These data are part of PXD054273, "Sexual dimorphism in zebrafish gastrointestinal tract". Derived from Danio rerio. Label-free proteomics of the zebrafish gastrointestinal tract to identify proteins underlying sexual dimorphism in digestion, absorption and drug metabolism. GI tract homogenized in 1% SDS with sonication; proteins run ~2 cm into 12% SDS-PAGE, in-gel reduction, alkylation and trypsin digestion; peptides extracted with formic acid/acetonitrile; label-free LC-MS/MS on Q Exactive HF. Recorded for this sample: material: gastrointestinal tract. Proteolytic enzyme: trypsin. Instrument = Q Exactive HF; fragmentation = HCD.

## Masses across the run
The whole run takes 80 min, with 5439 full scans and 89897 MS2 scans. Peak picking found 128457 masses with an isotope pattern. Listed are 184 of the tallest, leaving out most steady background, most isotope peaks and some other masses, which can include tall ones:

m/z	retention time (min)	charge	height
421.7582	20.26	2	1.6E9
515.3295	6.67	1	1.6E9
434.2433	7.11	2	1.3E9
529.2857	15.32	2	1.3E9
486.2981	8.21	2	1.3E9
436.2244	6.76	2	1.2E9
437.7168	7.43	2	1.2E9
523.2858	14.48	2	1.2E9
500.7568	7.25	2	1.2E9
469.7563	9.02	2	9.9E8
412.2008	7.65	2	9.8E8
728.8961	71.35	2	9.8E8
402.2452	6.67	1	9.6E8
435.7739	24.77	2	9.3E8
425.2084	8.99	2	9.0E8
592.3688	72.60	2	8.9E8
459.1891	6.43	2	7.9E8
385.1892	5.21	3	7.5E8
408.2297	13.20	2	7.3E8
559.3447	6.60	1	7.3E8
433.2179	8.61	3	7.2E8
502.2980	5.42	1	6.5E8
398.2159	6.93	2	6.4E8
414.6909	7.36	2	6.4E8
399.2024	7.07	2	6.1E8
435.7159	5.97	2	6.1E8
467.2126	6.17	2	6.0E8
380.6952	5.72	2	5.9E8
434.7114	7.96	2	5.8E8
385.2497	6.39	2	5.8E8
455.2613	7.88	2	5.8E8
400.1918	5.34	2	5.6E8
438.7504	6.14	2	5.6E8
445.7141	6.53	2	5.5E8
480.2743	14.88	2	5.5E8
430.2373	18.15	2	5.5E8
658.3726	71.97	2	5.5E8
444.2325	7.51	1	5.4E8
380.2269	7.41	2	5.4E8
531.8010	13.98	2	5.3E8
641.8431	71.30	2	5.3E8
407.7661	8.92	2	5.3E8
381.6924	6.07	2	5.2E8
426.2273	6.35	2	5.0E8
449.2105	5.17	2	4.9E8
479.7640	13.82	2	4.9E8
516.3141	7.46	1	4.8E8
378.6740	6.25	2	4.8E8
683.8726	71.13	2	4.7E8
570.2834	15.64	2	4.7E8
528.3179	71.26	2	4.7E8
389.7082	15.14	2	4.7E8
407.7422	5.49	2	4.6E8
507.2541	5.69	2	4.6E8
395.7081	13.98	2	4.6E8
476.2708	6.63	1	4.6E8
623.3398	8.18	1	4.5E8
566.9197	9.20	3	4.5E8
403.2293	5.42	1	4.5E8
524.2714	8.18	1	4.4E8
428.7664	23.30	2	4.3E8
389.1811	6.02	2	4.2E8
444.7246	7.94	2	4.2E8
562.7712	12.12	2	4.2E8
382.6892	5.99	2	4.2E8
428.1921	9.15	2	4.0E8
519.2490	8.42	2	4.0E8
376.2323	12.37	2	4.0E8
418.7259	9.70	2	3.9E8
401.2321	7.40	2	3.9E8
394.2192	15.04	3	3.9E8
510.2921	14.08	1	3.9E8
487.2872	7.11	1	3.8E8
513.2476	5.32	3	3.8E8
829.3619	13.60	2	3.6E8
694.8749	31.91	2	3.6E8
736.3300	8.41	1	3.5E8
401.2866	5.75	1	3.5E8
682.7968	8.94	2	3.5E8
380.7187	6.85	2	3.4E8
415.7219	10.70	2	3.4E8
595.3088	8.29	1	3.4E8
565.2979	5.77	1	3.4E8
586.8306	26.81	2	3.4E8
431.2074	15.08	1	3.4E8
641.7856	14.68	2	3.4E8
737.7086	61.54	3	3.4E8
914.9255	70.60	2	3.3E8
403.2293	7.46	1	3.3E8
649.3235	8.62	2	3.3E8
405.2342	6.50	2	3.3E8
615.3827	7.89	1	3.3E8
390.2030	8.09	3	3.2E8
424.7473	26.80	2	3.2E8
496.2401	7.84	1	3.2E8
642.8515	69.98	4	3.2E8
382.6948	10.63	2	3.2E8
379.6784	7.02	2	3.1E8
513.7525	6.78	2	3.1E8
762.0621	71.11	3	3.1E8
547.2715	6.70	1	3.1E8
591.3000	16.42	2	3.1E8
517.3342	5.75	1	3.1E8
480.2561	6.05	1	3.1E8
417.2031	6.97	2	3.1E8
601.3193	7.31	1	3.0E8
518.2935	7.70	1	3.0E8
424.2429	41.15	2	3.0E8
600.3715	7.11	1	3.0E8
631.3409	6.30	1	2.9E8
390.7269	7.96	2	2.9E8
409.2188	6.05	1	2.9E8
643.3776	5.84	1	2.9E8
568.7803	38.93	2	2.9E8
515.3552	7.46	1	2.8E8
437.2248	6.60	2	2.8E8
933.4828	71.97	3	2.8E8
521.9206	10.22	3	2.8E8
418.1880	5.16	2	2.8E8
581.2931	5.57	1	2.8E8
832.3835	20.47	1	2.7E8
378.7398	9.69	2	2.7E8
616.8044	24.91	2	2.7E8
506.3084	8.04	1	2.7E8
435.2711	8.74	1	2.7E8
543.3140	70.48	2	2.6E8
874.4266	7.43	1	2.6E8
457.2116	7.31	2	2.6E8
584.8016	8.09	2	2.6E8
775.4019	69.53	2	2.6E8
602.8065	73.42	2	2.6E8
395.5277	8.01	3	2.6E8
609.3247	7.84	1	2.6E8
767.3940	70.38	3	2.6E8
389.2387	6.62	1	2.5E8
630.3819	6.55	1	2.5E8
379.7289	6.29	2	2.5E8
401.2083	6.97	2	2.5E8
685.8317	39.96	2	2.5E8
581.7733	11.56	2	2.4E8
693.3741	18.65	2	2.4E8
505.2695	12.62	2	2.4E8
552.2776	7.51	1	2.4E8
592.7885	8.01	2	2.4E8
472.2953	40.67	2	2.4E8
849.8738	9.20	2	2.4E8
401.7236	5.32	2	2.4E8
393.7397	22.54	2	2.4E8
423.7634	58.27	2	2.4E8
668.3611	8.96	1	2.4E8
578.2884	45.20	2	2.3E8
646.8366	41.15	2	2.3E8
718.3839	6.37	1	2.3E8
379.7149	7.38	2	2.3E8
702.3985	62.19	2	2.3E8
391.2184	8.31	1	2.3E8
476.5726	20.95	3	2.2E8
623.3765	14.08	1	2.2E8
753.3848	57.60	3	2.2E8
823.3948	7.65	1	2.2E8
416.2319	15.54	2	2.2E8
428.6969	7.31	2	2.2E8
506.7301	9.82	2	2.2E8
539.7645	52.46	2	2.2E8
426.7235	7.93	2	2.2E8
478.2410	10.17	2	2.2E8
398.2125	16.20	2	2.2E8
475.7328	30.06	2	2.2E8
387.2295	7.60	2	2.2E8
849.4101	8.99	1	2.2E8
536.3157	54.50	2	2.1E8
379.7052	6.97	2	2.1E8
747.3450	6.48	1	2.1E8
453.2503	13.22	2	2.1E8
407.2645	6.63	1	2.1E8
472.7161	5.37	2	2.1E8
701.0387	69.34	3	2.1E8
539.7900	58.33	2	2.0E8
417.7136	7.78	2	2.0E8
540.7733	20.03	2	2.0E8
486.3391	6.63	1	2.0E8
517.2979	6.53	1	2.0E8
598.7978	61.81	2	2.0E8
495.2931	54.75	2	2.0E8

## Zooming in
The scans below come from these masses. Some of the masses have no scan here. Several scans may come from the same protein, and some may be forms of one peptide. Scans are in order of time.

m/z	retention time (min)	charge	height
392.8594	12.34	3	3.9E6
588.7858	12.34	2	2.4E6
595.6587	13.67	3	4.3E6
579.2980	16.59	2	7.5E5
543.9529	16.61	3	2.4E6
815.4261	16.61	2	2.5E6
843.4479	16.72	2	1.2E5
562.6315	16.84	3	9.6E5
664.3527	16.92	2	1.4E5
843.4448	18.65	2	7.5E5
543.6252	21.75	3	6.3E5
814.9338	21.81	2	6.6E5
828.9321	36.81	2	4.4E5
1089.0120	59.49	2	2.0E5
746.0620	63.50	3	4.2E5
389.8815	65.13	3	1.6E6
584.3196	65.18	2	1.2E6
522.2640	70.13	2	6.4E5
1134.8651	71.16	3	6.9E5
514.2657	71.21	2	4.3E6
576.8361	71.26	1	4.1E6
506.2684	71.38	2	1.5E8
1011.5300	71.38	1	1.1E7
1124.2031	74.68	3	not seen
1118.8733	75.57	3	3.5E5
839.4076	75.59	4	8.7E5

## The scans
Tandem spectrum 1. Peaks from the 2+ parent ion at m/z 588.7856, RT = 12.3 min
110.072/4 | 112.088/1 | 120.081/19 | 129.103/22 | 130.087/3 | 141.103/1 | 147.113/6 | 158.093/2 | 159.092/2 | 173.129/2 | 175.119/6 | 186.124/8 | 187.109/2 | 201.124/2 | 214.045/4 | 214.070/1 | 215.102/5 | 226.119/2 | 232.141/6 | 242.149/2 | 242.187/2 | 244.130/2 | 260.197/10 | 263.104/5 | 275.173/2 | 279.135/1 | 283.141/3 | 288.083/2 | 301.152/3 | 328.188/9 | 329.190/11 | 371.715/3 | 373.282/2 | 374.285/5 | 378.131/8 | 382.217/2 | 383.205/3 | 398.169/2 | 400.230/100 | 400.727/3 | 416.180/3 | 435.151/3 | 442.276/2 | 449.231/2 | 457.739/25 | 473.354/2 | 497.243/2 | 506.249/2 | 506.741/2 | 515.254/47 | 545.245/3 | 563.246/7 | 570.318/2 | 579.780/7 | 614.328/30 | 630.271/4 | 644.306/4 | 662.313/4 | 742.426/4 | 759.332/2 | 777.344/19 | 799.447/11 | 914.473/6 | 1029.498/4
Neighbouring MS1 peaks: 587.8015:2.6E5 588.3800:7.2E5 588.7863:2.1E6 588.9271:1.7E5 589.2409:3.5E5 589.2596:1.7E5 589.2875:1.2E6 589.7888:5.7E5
Putative peptide: FN(+0.98)DGKVDPAGR
How sure: 0.99
Lower-ranked matches: nothing close
From: Regucalcin (rgn, Q6TLF6)
Peak identities:
112.088 → R-NH3 immonium
120.081 → F immonium
158.093 → y1-NH3
175.119 → y1
186.124 → internal-GK
187.109 → internal-VD-CO
215.102 → internal-VD
226.119 → internal-PAG
232.141 → y2
263.104 → b2
288.083 → internal-N(+0.98)DG
301.152 → internal-DGK
371.715 → y7++
378.131 → b3
383.205 → y4-NH3
400.230 → y4
416.180 → internal-N(+0.98)DGK
435.151 → b4
449.231 → y9-NH3++
457.739 → y9++
497.243 → y5-H2O
506.249 → y10-H2O++
506.741 → y10-NH3++
515.254 → y5
563.246 → b5
579.780 → p-H2O++
614.328 → y6
644.306 → b6-H2O
662.313 → b6
742.426 → y7
759.332 → b7-H2O
777.344 → b7
799.447 → y8
914.473 → y9
1029.498 → y10

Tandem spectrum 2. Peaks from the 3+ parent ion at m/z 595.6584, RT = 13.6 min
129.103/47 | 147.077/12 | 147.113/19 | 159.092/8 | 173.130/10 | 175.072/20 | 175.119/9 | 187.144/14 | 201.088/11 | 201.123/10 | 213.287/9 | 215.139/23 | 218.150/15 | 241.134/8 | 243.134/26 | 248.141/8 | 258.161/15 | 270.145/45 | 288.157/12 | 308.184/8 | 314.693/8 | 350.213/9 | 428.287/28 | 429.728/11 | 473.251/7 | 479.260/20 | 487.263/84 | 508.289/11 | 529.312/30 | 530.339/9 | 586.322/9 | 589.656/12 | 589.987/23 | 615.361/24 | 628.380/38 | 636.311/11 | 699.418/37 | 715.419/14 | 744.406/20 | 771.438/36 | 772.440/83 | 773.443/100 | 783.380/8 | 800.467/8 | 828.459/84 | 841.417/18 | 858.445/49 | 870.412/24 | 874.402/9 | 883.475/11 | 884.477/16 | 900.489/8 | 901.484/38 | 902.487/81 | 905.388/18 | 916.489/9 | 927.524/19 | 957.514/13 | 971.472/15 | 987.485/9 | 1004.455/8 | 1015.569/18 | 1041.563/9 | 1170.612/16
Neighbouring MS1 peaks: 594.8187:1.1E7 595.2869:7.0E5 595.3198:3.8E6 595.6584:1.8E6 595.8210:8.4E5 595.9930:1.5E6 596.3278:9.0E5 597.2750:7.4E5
Putative peptide: RSITAVAEVNEKPNTR
How sure: 0.99
Lower-ranked matches: nothing close
From: Regucalcin (rgn, Q6TLF6)
Peak identities:
175.119 → y1
308.184 → y5++
314.693 → b6++
350.213 → b7++
429.728 → y7++
479.260 → y8++
487.263 → y4
529.312 → b5
589.656 → p-H2O+++
589.987 → p-NH3+++
615.361 → y5
628.380 → b6
699.418 → b7
744.406 → y6
800.467 → a8
828.459 → b8
841.417 → y7-NH3
858.445 → y7
927.524 → b9
957.514 → y8
1041.563 → b10
1170.612 → b11

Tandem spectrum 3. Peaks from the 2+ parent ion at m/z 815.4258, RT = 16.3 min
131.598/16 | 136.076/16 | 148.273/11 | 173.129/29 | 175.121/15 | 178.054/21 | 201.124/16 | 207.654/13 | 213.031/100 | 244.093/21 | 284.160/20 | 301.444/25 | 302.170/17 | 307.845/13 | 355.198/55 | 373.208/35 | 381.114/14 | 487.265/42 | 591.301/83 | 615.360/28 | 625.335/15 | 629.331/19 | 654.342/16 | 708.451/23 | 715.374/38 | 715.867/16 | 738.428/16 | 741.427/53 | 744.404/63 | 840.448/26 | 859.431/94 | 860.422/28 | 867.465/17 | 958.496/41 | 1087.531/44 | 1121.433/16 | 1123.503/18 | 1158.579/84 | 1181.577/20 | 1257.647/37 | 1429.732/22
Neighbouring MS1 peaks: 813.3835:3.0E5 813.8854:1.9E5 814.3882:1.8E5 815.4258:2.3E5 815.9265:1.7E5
Relative to scan 2, this peptide measures about 155.12 Da lighter. Shared peaks include scan 2's y1, y4, y5 and y6.
Putative peptide: SITAVAEVN(+0.98)EKPNTR
How sure: 0.99
Lower-ranked matches: nothing close
From: Regucalcin (rgn, Q6TLF6)
Peak identities:
173.129 → a2
175.121 → y1
201.124 → b2
284.160 → b3-H2O
302.170 → b3
355.198 → b4-H2O
373.208 → b4
487.265 → y4
615.360 → y5
629.331 → y11++
654.342 → b7-H2O
715.374 → y13++
744.404 → y6
859.431 → y7
958.496 → y8
1087.531 → y9
1158.579 → y10
1257.647 → y11
1429.732 → y13

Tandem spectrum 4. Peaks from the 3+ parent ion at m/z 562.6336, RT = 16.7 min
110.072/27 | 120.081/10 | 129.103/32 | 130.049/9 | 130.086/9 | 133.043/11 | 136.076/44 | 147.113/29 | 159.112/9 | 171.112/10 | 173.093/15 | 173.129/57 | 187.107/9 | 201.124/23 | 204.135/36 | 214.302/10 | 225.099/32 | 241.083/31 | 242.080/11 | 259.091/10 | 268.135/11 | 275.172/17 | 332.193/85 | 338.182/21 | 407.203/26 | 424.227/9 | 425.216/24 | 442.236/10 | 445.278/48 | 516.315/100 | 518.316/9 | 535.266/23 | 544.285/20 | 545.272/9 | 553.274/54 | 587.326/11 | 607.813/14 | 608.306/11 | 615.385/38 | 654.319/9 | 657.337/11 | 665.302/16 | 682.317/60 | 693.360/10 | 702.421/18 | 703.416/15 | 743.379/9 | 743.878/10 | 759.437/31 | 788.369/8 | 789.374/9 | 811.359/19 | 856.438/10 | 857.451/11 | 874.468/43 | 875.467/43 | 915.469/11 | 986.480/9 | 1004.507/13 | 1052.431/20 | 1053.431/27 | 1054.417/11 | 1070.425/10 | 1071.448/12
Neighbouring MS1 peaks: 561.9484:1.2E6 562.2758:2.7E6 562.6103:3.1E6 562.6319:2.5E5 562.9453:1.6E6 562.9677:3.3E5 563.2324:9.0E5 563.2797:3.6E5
Putative peptide: no reliable match

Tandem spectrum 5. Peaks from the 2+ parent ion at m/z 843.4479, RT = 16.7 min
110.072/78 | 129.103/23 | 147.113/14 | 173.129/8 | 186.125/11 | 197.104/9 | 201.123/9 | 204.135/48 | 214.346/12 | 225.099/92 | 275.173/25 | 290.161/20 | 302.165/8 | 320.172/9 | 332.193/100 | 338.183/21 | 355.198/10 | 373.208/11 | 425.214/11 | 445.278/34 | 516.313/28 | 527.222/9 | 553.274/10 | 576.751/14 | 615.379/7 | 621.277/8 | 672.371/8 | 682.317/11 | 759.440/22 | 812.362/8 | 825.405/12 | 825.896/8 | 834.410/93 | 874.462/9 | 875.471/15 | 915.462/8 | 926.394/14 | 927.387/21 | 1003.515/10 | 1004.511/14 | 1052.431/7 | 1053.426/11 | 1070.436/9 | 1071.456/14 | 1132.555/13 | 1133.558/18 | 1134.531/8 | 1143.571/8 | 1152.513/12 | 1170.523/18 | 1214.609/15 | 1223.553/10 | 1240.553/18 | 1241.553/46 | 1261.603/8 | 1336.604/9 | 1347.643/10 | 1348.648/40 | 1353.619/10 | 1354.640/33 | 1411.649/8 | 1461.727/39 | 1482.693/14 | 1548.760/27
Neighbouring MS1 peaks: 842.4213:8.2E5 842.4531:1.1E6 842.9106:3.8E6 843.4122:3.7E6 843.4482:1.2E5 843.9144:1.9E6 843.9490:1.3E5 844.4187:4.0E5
Putative peptide: SITAVAEVNEK(+57.02)PNTR
How sure: 0.35
Lower-ranked matches: nothing close
From: Regucalcin (rgn, Q6TLF6), if the peptide is right
Peak identities:
173.129 → a2
201.123 → b2
355.198 → b4-H2O
373.208 → b4
672.371 → y5
915.462 → y7
1143.571 → y9
1214.609 → y10

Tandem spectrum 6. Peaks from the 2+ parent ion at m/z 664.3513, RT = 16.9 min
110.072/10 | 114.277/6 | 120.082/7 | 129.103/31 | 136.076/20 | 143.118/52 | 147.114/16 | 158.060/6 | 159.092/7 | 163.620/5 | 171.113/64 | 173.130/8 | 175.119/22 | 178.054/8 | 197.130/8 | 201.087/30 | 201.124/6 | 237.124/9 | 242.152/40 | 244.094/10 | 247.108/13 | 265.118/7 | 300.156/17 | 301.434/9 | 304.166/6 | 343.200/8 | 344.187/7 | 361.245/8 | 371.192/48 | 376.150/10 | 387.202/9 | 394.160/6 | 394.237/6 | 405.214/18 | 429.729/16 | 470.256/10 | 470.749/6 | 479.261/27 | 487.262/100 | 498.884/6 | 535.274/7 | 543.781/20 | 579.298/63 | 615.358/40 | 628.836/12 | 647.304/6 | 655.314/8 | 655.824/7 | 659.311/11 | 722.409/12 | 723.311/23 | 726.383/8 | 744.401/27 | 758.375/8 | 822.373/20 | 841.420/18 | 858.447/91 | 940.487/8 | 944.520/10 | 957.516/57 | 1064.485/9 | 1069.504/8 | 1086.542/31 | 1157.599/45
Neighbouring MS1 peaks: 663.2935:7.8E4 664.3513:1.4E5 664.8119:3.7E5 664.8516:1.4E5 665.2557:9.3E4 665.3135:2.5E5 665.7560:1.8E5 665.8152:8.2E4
Against scan 2, the neutral mass is about 457.27 Da lighter. The peaks in common include scan 2's y1, y4, y5, y6, y7, y7++, y8 and y8++. Shifted by that mass: scan 2's b6 to 171.113 (b2 here), b7 to 242.152 (b3 here), b8 to 371.192 (b4 here), b9 to 470.256 (b5 here).
Putative peptide: AVAEVNEKPNTR
How sure: 0.99
Lower-ranked matches: nothing close
From: Regucalcin (rgn, Q6TLF6)
Peak identities:
143.118 → a2
171.113 → b2
175.119 → y1
201.087 → internal-AE
242.152 → b3
244.094 → internal-NE
300.156 → internal-VAE
343.200 → a4
371.192 → b4
429.729 → y7++
470.256 → b5
470.749 → y8-NH3++
479.261 → y8++
487.262 → y4
535.274 → y9-NH3++
543.781 → y9++
579.298 → y10++
615.358 → y5
628.836 → y11++
726.383 → y6-H2O
744.401 → y6
841.420 → y7-NH3
858.447 → y7
940.487 → y8-NH3
957.516 → y8
1086.542 → y9
1157.599 → y10

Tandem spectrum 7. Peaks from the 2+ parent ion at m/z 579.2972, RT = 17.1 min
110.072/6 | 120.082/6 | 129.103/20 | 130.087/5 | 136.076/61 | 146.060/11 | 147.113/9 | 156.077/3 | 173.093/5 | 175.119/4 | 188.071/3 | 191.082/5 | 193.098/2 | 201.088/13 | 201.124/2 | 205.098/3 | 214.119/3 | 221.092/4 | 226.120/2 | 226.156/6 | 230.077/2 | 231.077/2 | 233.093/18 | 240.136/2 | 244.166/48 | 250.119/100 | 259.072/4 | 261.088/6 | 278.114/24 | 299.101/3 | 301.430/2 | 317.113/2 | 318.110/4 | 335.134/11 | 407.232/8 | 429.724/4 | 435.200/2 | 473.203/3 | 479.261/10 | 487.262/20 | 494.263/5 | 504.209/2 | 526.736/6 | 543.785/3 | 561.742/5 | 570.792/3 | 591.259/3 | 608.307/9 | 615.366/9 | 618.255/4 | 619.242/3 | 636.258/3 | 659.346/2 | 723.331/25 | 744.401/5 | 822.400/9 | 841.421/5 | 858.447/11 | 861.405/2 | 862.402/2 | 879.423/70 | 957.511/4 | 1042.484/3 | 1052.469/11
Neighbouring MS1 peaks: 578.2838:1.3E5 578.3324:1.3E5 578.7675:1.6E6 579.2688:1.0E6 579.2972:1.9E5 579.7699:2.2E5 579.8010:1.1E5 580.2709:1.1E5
Relative to scan 6, the neutral mass is about 170.11 Da lighter. Shared peaks include scan 6's y4, y5, y6, y7, y7++, y8, y8++ and y9++. Moved by the same mass: that scan's b4 to 201.088 (b2 here).
Putative peptide: AEVNEKPNTR
How sure: 0.90
Lower-ranked matches: nothing close
From: Regucalcin (rgn, Q6TLF6)
Peak identities:
173.093 → a2
175.119 → y1
201.088 → b2
429.724 → y7++
479.261 → y8++
487.262 → y4
543.785 → y9++
570.792 → p-NH3++
615.366 → y5
744.401 → y6
841.421 → y7-NH3
858.447 → y7
957.511 → y8

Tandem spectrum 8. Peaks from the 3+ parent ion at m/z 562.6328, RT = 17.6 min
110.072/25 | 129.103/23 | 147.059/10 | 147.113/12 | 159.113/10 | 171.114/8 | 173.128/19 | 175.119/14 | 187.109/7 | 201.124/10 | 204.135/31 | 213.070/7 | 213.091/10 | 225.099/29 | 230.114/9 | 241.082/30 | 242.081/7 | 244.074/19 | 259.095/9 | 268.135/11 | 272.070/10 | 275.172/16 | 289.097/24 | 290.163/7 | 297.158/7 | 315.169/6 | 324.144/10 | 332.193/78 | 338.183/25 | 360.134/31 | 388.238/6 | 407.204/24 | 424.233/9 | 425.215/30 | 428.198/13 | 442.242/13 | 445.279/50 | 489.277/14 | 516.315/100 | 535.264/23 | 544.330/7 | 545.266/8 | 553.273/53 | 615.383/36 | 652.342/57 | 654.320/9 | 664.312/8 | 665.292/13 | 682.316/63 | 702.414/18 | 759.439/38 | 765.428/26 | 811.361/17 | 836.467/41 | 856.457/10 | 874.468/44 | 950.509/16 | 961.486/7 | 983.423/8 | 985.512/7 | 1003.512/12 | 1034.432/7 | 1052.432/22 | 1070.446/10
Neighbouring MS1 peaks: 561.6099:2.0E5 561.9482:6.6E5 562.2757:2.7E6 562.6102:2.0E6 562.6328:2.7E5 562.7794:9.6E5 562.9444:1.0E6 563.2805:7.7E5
Putative peptide: KQNAELQDELRDVK
How sure: 0.45
Lower-ranked matches: nothing close
Peak identities:
129.103 → y1-H2O
147.113 → y1
424.233 → b4-H2O
425.215 → b4-NH3
442.242 → b4
553.273 → b5-H2O
759.439 → y6
856.457 → y7-H2O
874.468 → y7
985.512 → y8-NH3

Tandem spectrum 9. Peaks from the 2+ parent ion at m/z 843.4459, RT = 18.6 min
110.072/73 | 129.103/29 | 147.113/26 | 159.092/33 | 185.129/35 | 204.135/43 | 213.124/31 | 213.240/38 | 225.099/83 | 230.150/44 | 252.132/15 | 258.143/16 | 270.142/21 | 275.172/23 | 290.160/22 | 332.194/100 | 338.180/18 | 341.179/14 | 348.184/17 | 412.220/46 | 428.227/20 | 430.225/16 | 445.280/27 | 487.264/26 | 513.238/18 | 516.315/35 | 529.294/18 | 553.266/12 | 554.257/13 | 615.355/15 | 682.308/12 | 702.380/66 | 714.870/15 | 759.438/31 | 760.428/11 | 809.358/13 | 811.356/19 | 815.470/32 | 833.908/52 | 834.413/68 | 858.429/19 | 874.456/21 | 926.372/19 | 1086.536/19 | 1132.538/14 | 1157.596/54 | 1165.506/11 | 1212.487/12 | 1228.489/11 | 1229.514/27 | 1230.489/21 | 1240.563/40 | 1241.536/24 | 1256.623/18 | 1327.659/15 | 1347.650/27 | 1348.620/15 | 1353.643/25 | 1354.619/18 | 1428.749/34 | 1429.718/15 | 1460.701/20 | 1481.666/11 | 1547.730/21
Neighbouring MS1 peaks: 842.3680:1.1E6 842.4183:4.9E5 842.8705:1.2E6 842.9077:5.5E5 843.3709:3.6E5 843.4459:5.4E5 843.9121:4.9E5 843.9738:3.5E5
Putative peptide: (+57.02)-SITAVAEVNEKPNTR
How sure: 0.35
Lower-ranked matches: nothing close
From: Regucalcin (rgn, Q6TLF6), if the peptide is right
Peak identities:
230.150 → a2
258.143 → b2
341.179 → b3-H2O
412.220 → b4-H2O
430.225 → b4
487.264 → y4
529.294 → b5
615.355 → y5
714.870 → y13++
858.429 → y7
1086.536 → y9
1157.596 → y10
1428.749 → y13

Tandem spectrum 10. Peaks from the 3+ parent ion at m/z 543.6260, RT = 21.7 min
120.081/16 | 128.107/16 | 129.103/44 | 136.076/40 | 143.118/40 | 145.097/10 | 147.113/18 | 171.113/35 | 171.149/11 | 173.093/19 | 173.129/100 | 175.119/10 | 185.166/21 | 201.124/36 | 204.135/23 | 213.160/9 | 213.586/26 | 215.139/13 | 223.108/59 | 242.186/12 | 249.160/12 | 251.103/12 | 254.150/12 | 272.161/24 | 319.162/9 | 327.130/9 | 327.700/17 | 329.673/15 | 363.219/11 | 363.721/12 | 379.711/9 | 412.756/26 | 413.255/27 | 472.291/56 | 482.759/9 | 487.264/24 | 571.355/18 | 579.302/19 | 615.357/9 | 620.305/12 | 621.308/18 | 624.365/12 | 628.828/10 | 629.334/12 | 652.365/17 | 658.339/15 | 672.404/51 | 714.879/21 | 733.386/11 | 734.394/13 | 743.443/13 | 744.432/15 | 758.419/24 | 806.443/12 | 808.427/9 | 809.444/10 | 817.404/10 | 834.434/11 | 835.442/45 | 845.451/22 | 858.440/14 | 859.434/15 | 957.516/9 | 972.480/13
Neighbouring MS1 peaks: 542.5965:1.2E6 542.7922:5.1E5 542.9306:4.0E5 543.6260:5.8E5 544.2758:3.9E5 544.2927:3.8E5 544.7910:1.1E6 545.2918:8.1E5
Relative to scan 3, the neutral mass is about 0.98 Da lighter. The peaks in common include scan 3's b2, y1, y4 and y5. Shifted by that mass, divided by the ion's charge: that scan's y7 to 858.440, y8 to 957.516, y13++ to 714.879.
Putative peptide: SITAVAEVNEKPNTR
How sure: 0.98
Lower-ranked matches: nothing close
From: Regucalcin (rgn, Q6TLF6)
Peak identities:
173.129 → a2
175.119 → y1
201.124 → b2
487.264 → y4
579.302 → y10++
615.357 → y5
714.879 → y13++
858.440 → y7
957.516 → y8

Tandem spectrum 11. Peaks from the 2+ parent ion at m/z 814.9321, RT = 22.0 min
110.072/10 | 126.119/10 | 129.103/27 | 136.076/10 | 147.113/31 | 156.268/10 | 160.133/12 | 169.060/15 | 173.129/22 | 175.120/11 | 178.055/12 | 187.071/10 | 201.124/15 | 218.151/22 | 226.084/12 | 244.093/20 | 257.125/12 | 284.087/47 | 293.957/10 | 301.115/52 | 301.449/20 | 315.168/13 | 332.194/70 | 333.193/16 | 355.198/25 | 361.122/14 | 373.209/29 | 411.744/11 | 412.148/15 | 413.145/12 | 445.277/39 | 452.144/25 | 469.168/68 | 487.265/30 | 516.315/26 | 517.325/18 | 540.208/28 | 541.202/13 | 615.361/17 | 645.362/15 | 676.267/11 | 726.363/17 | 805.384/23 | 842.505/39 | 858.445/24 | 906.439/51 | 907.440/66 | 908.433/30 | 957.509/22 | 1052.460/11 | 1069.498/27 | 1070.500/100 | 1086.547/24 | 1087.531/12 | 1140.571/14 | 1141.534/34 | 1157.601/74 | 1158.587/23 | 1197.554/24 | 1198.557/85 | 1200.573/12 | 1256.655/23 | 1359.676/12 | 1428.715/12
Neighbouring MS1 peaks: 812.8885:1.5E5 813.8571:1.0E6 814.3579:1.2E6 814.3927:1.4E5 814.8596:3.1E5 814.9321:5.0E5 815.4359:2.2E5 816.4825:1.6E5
Same neutral mass as scan 10, in a different charge state and at about the same time. Recurring here: scan 10's b2, y1, y4, y5, y7 and y8.
Putative peptide: SITAVAEVNEKPNTR
How sure: 0.99
Lower-ranked matches: nothing close
From: Regucalcin (rgn, Q6TLF6)
Peak identities:
173.129 → a2
175.120 → y1
201.124 → b2
355.198 → b4-H2O
373.209 → b4
487.265 → y4
615.361 → y5
858.445 → y7
957.509 → y8
1086.547 → y9
1140.571 → y10-NH3
1157.601 → y10
1256.655 → y11
Likely interfering peptide: EGDQGAYTC(+57.02)EAINAK/2 at m/z 813.86, with y1 147.113, b2 187.071, y2 218.151, y3 332.194, y4 445.277, y5 516.315, y6 645.362, y7 805.384, y8 906.439, y9 1069.498, y11 1197.554

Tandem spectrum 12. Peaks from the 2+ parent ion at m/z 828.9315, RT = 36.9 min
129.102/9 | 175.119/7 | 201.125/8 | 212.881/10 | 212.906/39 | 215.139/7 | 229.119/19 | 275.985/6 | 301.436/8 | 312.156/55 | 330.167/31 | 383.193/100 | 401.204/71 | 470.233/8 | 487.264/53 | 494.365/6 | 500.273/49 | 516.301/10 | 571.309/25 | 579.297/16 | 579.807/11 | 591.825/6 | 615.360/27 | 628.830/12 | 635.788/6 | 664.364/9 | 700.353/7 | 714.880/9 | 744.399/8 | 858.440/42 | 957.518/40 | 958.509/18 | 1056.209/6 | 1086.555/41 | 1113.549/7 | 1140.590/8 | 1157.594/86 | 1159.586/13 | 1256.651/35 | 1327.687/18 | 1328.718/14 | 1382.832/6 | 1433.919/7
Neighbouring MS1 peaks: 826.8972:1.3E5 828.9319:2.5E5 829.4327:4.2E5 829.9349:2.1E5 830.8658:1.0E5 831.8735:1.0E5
Compared with scan 10, this peptide measures about 27.99 Da heavier. Recurring here: that scan's y1, y4, y5, y7, y8, y10++ and y13++. Shifted by that mass: that scan's b2 to 229.119.
Putative peptide: (+27.99)-SITAVAEVNEKPNTR
How sure: 0.85
Lower-ranked matches: nothing close
From: Regucalcin (rgn, Q6TLF6)
Peak identities:
175.119 → y1
201.125 → a2
215.139 → internal-IT
229.119 → b2
312.156 → b3-H2O
330.167 → b3
383.193 → b4-H2O
401.204 → b4
470.233 → y4-NH3
487.264 → y4
500.273 → b5
571.309 → b6
579.297 → y10++
615.360 → y5
628.830 → y11++
664.364 → y12++
700.353 → b7
714.880 → y13++
744.399 → y6
858.440 → y7
957.518 → y8
1086.555 → y9
1157.594 → y10
1256.651 → y11
1327.687 → y12

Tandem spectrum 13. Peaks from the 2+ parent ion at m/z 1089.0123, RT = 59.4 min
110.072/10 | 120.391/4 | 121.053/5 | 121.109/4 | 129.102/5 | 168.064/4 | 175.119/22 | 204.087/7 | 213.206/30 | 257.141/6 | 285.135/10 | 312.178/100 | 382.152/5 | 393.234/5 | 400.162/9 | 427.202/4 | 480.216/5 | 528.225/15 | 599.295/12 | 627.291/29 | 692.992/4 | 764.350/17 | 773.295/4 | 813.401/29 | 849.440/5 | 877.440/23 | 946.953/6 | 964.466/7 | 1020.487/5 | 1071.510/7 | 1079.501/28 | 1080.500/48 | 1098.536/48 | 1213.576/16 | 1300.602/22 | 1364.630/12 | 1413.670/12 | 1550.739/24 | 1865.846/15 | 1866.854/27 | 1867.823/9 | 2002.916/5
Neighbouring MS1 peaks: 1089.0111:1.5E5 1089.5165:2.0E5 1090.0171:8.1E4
Putative peptide: HFDQVHLSN(+0.98)GLDWSLDHR
How sure: 0.99
Lower-ranked matches: nothing close
From: Regucalcin (rgn, Q6TLF6)
Peak identities:
110.072 → H immonium
175.119 → y1
257.141 → a2
285.135 → b2
312.178 → y2
382.152 → b3-H2O
400.162 → b3
427.202 → y3
528.225 → b4
599.295 → a5
627.291 → b5
764.350 → b6
813.401 → y6
849.440 → a7
877.440 → b7
946.953 → y16++
964.466 → b8
1020.487 → y17++
1079.501 → b9
1080.500 → p-NH3++
1098.536 → y9
1213.576 → y10
1300.602 → y11
1364.630 → b12
1413.670 → y12
1550.739 → y13
1865.846 → b16
1866.854 → b16 isotope
2002.916 → b17

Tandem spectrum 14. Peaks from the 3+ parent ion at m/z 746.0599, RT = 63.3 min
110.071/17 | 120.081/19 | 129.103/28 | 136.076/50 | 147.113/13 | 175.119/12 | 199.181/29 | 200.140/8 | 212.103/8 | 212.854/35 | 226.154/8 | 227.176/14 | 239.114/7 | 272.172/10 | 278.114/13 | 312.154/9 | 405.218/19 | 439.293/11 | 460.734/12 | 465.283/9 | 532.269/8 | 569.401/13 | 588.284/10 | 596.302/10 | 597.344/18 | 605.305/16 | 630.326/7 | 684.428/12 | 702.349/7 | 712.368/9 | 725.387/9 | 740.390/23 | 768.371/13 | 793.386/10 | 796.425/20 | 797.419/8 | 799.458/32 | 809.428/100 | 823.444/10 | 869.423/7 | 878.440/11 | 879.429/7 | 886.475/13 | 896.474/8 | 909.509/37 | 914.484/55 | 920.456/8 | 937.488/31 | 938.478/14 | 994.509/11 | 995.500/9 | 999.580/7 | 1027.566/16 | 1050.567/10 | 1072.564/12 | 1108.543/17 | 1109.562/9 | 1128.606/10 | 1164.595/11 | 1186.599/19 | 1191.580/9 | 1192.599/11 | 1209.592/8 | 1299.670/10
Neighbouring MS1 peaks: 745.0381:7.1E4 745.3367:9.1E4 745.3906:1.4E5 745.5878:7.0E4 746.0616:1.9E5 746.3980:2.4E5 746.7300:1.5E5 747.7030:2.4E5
Putative peptide: KPDVVDAALYNLQPDHSVVR
How sure: 0.99
Lower-ranked matches: nothing close
From: Regucalcin (rgn, Q6TLF6)
Peak identities:
110.071 → H immonium
136.076 → Y immonium
175.119 → y1
226.154 → b2
278.114 → internal-YN
312.154 → internal-PDV
405.218 → y7++
460.734 → y8-NH3++
597.344 → y5
712.368 → y6
725.387 → b7
740.390 → p-NH3+++
796.425 → b8
809.428 → y7
909.509 → b9
920.456 → y8-NH3
937.488 → y8
1050.567 → y9
1072.564 → b10
1164.595 → y10
1186.599 → b11
1299.670 → b12

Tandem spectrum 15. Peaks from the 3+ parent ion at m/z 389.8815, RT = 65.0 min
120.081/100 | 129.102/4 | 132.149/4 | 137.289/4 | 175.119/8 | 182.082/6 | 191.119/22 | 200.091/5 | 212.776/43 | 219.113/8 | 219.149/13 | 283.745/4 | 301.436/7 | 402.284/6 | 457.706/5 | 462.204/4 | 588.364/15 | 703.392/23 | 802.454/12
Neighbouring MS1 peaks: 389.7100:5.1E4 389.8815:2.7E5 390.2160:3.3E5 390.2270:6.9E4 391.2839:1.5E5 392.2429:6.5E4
Putative peptide: FAFVDWVKR
How sure: 0.98
Lower-ranked matches: nothing close
From: Regucalcin (rgn, Q6TLF6)
Peak identities:
120.081 → F immonium
175.119 → y1
191.119 → a2
219.113 → b2
402.284 → y3
588.364 → y4
703.392 → y5
802.454 → y6

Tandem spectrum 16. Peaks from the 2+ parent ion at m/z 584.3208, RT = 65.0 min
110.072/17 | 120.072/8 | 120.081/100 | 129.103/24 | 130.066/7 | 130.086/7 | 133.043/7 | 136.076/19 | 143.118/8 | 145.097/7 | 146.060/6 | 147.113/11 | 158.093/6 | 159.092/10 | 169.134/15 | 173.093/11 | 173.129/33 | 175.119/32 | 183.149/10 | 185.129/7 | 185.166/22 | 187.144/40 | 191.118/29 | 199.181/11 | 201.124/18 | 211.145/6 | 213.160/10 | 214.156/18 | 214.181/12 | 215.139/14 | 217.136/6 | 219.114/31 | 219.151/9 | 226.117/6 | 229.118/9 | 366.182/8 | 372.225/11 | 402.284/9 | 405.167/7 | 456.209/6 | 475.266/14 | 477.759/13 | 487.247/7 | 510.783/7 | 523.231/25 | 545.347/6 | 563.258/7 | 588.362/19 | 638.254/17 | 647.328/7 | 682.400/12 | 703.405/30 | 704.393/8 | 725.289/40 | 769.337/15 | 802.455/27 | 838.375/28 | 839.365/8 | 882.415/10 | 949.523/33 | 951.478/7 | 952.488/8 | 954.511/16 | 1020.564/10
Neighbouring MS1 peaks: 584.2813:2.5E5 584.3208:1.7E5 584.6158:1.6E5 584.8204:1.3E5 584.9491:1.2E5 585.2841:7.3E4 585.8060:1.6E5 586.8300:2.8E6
Same neutral mass as scan 15, in a different charge state and at about the same time. Shared peaks include that scan's b2, y1, y3, y4 and y6.
Putative peptide: FAFVDWVKR
How sure: 0.85
Lower-ranked matches: nothing close
From: Regucalcin (rgn, Q6TLF6)
Peak identities:
120.081 → F immonium
158.093 → y1-NH3
159.092 → W immonium
175.119 → y1
191.118 → a2
219.114 → b2
366.182 → b3
402.284 → y3
475.266 → y7++
510.783 → y8++
588.362 → y4
802.455 → y6
949.523 → y7
1020.564 → y8

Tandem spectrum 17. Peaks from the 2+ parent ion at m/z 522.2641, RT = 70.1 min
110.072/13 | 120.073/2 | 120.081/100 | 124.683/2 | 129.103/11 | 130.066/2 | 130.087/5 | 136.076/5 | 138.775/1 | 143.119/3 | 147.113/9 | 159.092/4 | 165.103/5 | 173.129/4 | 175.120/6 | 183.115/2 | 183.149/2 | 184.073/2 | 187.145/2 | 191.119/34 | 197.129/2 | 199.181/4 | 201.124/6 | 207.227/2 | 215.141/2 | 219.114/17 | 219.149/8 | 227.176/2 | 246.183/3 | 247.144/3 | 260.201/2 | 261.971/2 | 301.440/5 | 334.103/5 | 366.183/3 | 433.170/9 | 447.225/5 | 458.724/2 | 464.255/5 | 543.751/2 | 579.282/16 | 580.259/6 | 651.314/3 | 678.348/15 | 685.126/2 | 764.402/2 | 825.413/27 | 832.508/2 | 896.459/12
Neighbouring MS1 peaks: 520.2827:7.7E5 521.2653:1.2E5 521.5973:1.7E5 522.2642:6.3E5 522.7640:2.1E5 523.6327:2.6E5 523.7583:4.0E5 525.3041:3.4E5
Relative to scan 15, the neutral mass is about 124.11 Da lighter. The peaks in common include that scan's b2. Moved by the same mass: scan 15's y4 to 464.255 (y3 here), y5 to 579.282 (y4 here), y6 to 678.348 (y5 here).
Putative peptide: FAFVDW(+31.99)VK
How sure: 0.90
Lower-ranked matches: nothing close
From: Regucalcin (rgn, Q6TLF6)
Peak identities:
120.081 → F immonium
129.103 → y1-H2O
130.087 → y1-NH3
147.113 → y1
159.092 → W immonium
191.119 → a2
219.114 → b2
219.149 → internal-FV-CO
246.183 → y2
247.144 → internal-FV
334.103 → internal-DW(+31.99)
366.183 → b3
447.225 → y3-NH3
464.255 → y3
579.282 → y4
678.348 → y5
825.413 → y6
896.459 → y7

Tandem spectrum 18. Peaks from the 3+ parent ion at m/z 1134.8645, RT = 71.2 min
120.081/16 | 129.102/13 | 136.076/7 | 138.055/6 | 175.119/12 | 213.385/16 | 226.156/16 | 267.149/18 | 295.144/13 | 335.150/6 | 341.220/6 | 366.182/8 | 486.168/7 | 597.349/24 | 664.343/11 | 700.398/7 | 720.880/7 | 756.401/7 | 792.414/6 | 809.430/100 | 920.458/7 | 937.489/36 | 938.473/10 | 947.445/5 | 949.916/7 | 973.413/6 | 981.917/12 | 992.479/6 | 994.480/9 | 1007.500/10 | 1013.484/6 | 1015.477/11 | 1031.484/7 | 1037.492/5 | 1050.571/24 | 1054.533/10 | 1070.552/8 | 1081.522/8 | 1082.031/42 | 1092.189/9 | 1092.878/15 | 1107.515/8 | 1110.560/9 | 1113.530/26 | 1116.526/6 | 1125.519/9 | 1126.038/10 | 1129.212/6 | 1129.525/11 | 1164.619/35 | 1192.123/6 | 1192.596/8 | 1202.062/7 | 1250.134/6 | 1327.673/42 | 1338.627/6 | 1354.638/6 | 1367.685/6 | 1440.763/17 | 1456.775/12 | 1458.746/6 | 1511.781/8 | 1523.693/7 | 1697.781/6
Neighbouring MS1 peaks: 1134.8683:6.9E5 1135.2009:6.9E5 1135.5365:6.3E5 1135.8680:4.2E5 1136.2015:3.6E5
Putative peptide: FFAGTM(+31.99)SMDM(+15.99)KPDVVDAALYNLQPDHSVVR
How sure: 0.20
Lower-ranked matches: FFAGTMSM(+31.99)DM(+15.99)KPDVVDAALYNLQPDHSVVR [0.15]; FFAGTM(+31.99)SM(+15.99)DMKPDVVDAALYNLQPDHSVVR [0.05]
Same sequence; the site is what is uncertain.
From: Regucalcin (rgn, Q6TLF6), if the peptide is right
Peak identities under the best match:
120.081 → F immonium
136.076 → Y immonium
175.119 → y1
226.156 → internal-KP
267.149 → a2
295.144 → b2
366.182 → b3
597.349 → y5
664.343 → y11++
720.880 → y12++
756.401 → y13++
792.414 → y7-NH3
809.430 → y7
920.458 → y8-NH3
937.489 → y8
973.413 → b18-NH3++
981.917 → b18++
1050.571 → y9
1054.533 → y19++
1113.530 → p-CH4SO+++
1164.619 → y10
1192.123 → y21++
1327.673 → y11
1440.763 → y12
1511.781 → y13

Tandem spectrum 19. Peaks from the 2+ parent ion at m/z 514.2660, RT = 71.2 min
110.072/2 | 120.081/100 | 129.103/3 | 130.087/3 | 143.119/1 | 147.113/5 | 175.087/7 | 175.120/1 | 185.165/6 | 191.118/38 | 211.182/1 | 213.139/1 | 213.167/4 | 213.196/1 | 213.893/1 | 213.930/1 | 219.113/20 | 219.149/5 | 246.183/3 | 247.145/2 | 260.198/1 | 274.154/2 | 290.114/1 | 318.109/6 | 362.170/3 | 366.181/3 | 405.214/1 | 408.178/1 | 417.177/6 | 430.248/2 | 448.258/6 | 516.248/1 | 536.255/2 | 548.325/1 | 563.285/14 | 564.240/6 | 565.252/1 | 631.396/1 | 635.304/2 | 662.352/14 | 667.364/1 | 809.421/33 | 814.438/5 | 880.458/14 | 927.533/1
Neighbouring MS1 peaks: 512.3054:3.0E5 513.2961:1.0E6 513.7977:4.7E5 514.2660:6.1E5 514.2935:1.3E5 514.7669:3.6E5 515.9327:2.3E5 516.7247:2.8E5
Relative to scan 17, this peptide measures about 16.00 Da lighter. The peaks in common include that scan's b2, b3, y1 and y2. Shifted by that mass: scan 17's y3 to 448.258, y4 to 563.285, y5 to 662.352, y6 to 809.421, y7 to 880.458.
Putative peptide: FAFVDW(+15.99)VK
How sure: 0.90
Lower-ranked matches: nothing close
From: Regucalcin (rgn, Q6TLF6)
Peak identities:
120.081 → F immonium
129.103 → y1-H2O
130.087 → y1-NH3
147.113 → y1
191.118 → a2
219.113 → b2
219.149 → internal-FV-CO
246.183 → y2
247.145 → internal-FV
290.114 → internal-DW(+15.99)-CO
318.109 → internal-DW(+15.99)
362.170 → internal-FVD
366.181 → b3
405.214 → y6++
417.177 → internal-VDW(+15.99)
430.248 → y3-H2O
448.258 → y3
516.248 → internal-VDW(+15.99)V
563.285 → y4
662.352 → y5
809.421 → y6
880.458 → y7

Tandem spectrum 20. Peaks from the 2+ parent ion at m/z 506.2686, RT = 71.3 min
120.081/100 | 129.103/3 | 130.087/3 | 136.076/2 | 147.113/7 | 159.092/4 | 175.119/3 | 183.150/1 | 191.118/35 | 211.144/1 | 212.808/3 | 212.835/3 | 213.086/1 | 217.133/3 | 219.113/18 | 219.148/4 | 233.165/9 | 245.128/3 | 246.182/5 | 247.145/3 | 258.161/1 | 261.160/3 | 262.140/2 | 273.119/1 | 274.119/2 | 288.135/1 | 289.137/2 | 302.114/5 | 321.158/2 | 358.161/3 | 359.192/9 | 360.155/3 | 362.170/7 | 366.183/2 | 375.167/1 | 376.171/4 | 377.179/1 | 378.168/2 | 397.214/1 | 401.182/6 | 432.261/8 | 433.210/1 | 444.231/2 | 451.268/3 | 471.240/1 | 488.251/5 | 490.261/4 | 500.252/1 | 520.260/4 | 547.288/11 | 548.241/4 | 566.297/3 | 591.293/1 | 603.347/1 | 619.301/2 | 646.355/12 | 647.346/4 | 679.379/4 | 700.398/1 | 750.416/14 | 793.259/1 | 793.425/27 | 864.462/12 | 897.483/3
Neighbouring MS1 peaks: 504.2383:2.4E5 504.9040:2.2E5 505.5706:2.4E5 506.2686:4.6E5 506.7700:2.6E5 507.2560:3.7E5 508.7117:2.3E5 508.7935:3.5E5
Compared with scan 19, the neutral mass is about 15.99 Da lighter. The peaks in common include that scan's b2, b3, y1 and y2. Shifted by that mass, divided by the ion's charge: scan 19's y3 to 432.261, y4 to 547.288, y5 to 646.355, y6 to 793.425, y6++ to 397.214.
Putative peptide: FAFVDWVK
How sure: 0.99
Lower-ranked matches: nothing close
From: Regucalcin (rgn, Q6TLF6)
Peak identities:
120.081 → F immonium
129.103 → y1-H2O
130.087 → y1-NH3
147.113 → y1
159.092 → W immonium
191.118 → a2
219.113 → b2
219.148 → internal-FV-CO
246.182 → y2
247.145 → internal-FV
274.119 → internal-DW-CO
302.114 → internal-DW
362.170 → internal-FVD
366.183 → b3
397.214 → y6++
401.182 → internal-VDW
432.261 → y3
433.210 → internal-AFVD
500.252 → internal-VDWV
547.288 → y4
646.355 → y5
793.425 → y6
864.462 → y7

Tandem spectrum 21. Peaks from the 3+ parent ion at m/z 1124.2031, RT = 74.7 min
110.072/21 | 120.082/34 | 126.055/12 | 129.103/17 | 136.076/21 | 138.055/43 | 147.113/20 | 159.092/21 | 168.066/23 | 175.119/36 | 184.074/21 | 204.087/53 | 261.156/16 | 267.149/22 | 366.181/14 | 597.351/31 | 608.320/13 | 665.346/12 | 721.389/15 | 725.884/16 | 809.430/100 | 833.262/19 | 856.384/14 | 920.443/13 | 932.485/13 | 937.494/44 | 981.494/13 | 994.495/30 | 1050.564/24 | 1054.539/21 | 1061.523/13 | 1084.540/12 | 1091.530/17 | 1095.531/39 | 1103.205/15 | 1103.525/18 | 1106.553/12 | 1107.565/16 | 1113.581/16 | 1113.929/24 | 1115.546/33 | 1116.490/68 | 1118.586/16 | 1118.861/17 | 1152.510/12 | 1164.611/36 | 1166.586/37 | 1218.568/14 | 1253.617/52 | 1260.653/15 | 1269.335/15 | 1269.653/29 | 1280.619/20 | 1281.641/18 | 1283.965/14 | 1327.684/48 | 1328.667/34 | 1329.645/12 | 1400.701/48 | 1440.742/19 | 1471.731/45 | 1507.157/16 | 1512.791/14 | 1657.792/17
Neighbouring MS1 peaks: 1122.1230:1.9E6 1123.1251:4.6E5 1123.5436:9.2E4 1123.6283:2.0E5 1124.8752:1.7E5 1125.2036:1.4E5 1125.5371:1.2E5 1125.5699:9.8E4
Putative peptide: FFAGTM(+15.99)SMDMKPDVVDAALYNLQPDHSVVR
How sure: 0.40
Lower-ranked matches: FFAGTMSM(+15.99)DMKPDVVDAALYNLQPDHSVVR [0.30]; FFAGTMSMDM(+15.99)KPDVVDAALYNLQPDHSVVR [0.15]
Same sequence; the site is what is uncertain.
From: Regucalcin (rgn, Q6TLF6)
Peak identities under the best match:
110.072 → H immonium
120.082 → F immonium
136.076 → Y immonium
175.119 → y1
267.149 → a2
366.181 → b3
597.351 → y5
809.430 → y7
920.443 → y8-NH3
937.494 → y8
1050.564 → y9
1054.539 → y19++
1118.586 → y20++
1152.510 → b21-NH3++
1164.611 → y10
1327.684 → y11
1440.742 → y12

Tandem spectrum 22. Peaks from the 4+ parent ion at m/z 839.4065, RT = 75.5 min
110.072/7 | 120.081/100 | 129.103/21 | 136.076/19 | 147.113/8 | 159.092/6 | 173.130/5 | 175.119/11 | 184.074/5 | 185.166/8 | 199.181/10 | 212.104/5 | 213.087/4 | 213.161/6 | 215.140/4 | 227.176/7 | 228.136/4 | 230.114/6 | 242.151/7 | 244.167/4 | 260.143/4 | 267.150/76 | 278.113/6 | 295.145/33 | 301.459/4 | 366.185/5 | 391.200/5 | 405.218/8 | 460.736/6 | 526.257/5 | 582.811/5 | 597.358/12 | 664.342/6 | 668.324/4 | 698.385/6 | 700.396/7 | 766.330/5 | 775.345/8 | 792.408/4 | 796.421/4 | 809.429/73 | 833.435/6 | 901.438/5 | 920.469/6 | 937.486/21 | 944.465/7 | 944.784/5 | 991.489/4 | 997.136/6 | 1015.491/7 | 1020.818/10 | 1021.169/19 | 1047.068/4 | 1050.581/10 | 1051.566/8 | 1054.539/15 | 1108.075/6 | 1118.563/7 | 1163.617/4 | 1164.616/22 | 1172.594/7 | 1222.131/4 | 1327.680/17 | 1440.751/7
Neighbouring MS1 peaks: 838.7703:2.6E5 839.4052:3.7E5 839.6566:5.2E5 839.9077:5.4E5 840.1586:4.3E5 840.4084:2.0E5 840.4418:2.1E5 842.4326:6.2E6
Compared with scan 14, the neutral mass is about 1118.44 Da heavier. The peaks in common include that scan's y1, y7, y7++, y8, y9 and y10.
Putative peptide: FFAGTMSMDMKPDVVDAALYNLQPDHSVVR
How sure: 0.90
Lower-ranked matches: nothing close
From: Regucalcin (rgn, Q6TLF6)
Peak identities:
110.072 → H immonium
120.081 → F immonium
136.076 → Y immonium
175.119 → y1
212.104 → internal-AGT-H2O
213.087 → internal-PD
228.136 → internal-NL
230.114 → internal-AGT
242.151 → internal-LQ
260.143 → internal-MK
267.150 → a2
278.113 → internal-YN
295.145 → b2
366.185 → b3
391.200 → internal-LYN
405.218 → y7++
460.736 → y8-NH3++
582.811 → y10++
664.342 → y11++
792.408 → y7-NH3
809.429 → y7
920.469 → y8-NH3
937.486 → y8
944.465 → y25+++
1020.818 → y28+++
1050.581 → y9
1054.539 → y19++
1164.616 → y10
1327.680 → y11
1440.751 → y12

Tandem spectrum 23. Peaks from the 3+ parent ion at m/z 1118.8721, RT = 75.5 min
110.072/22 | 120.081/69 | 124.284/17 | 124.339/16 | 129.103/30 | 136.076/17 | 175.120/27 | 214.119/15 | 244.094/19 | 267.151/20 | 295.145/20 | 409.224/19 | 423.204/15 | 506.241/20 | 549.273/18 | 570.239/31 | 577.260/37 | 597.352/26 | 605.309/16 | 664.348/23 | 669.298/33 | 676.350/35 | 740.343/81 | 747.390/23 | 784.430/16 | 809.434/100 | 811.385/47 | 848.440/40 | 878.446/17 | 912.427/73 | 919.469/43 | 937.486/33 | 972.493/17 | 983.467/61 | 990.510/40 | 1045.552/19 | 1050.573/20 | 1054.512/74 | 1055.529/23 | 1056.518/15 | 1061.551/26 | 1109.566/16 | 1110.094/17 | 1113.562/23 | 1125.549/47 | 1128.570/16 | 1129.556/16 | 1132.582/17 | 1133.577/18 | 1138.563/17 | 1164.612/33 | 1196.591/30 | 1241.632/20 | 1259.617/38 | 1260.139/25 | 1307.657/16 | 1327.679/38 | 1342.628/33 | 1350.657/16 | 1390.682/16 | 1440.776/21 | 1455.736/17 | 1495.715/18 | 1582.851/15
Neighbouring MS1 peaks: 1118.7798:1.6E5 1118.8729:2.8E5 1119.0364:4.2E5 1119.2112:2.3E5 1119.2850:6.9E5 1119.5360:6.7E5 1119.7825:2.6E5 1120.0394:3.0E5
Same neutral mass as scan 22, at another charge and at about the same time. The peaks in common include scan 22's y1, y7, y8, y9, y10, y11, y11++ and y12.
Putative peptide: FFAGTMSMDMKPDVVDAALYNLQPDHSVVR
How sure: 0.90
Lower-ranked matches: nothing close
From: Regucalcin (rgn, Q6TLF6)
Peak identities:
110.072 → H immonium
120.081 → F immonium
136.076 → Y immonium
175.120 → y1
267.151 → a2
295.145 → b2
423.204 → b4
506.241 → b5-H2O
597.352 → y5
664.348 → y11++
747.390 → y13-H2O++
809.434 → y7
919.469 → y8-H2O
937.486 → y8
1045.552 → y19-H2O++
1050.573 → y9
1109.566 → y20-H2O++
1110.094 → y20-NH3++
1164.612 → y10
1241.632 → y22++
1327.679 → y11
1350.657 → y24++
1440.776 → y12
1582.851 → y14

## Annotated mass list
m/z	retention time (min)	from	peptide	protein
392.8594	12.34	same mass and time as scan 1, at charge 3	FN(+0.98)DGKVDPAGR	rgn
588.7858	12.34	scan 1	FN(+0.98)DGKVDPAGR	rgn
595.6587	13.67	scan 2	RSITAVAEVNEKPNTR	rgn
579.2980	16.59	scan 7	AEVNEKPNTR	rgn
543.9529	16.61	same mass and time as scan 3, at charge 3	SITAVAEVN(+0.98)EKPNTR	rgn
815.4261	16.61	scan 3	SITAVAEVN(+0.98)EKPNTR	rgn
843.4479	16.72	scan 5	SITAVAEVNEK(+57.02)PNTR (only a guess)	rgn, if the peptide is right
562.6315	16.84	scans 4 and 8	KQNAELQDELRDVK (only a guess)	-
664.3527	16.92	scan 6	AVAEVNEKPNTR	rgn
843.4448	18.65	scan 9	(+57.02)-SITAVAEVNEKPNTR (only a guess)	rgn, if the peptide is right
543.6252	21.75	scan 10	SITAVAEVNEKPNTR	rgn
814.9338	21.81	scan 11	SITAVAEVNEKPNTR	rgn
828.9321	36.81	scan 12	(+27.99)-SITAVAEVNEKPNTR	rgn
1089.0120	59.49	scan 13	HFDQVHLSN(+0.98)GLDWSLDHR	rgn
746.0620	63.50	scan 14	KPDVVDAALYNLQPDHSVVR	rgn
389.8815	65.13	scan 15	FAFVDWVKR	rgn
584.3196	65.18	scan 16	FAFVDWVKR	rgn
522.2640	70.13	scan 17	FAFVDW(+31.99)VK	rgn
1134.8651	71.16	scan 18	FFAGTM(+31.99)SMDM(+15.99)KPDVVDAALYNLQPDHSVVR (only a guess)	rgn, if the peptide is right
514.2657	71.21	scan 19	FAFVDW(+15.99)VK	rgn
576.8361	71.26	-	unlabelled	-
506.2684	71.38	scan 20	FAFVDWVK	rgn
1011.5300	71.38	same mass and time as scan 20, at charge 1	FAFVDWVK	rgn
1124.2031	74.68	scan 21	FFAGTM(+15.99)SMDMKPDVVDAALYNLQPDHSVVR (site uncertain)	rgn
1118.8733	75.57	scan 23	FFAGTMSMDMKPDVVDAALYNLQPDHSVVR	rgn
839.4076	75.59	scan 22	FFAGTMSMDMKPDVVDAALYNLQPDHSVVR	rgn

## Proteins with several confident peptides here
- Scans 1, 2, 3, 6, 7, 10, 11, 12, 13, 14, 15, 16, 17, 19, 20, 21, 22 and 23: 10 peptides of Regucalcin (rgn, Q6TLF6). These scans cover residues 77-159 of its 295 residues. Scans 5, 9 and 18 may belong here too.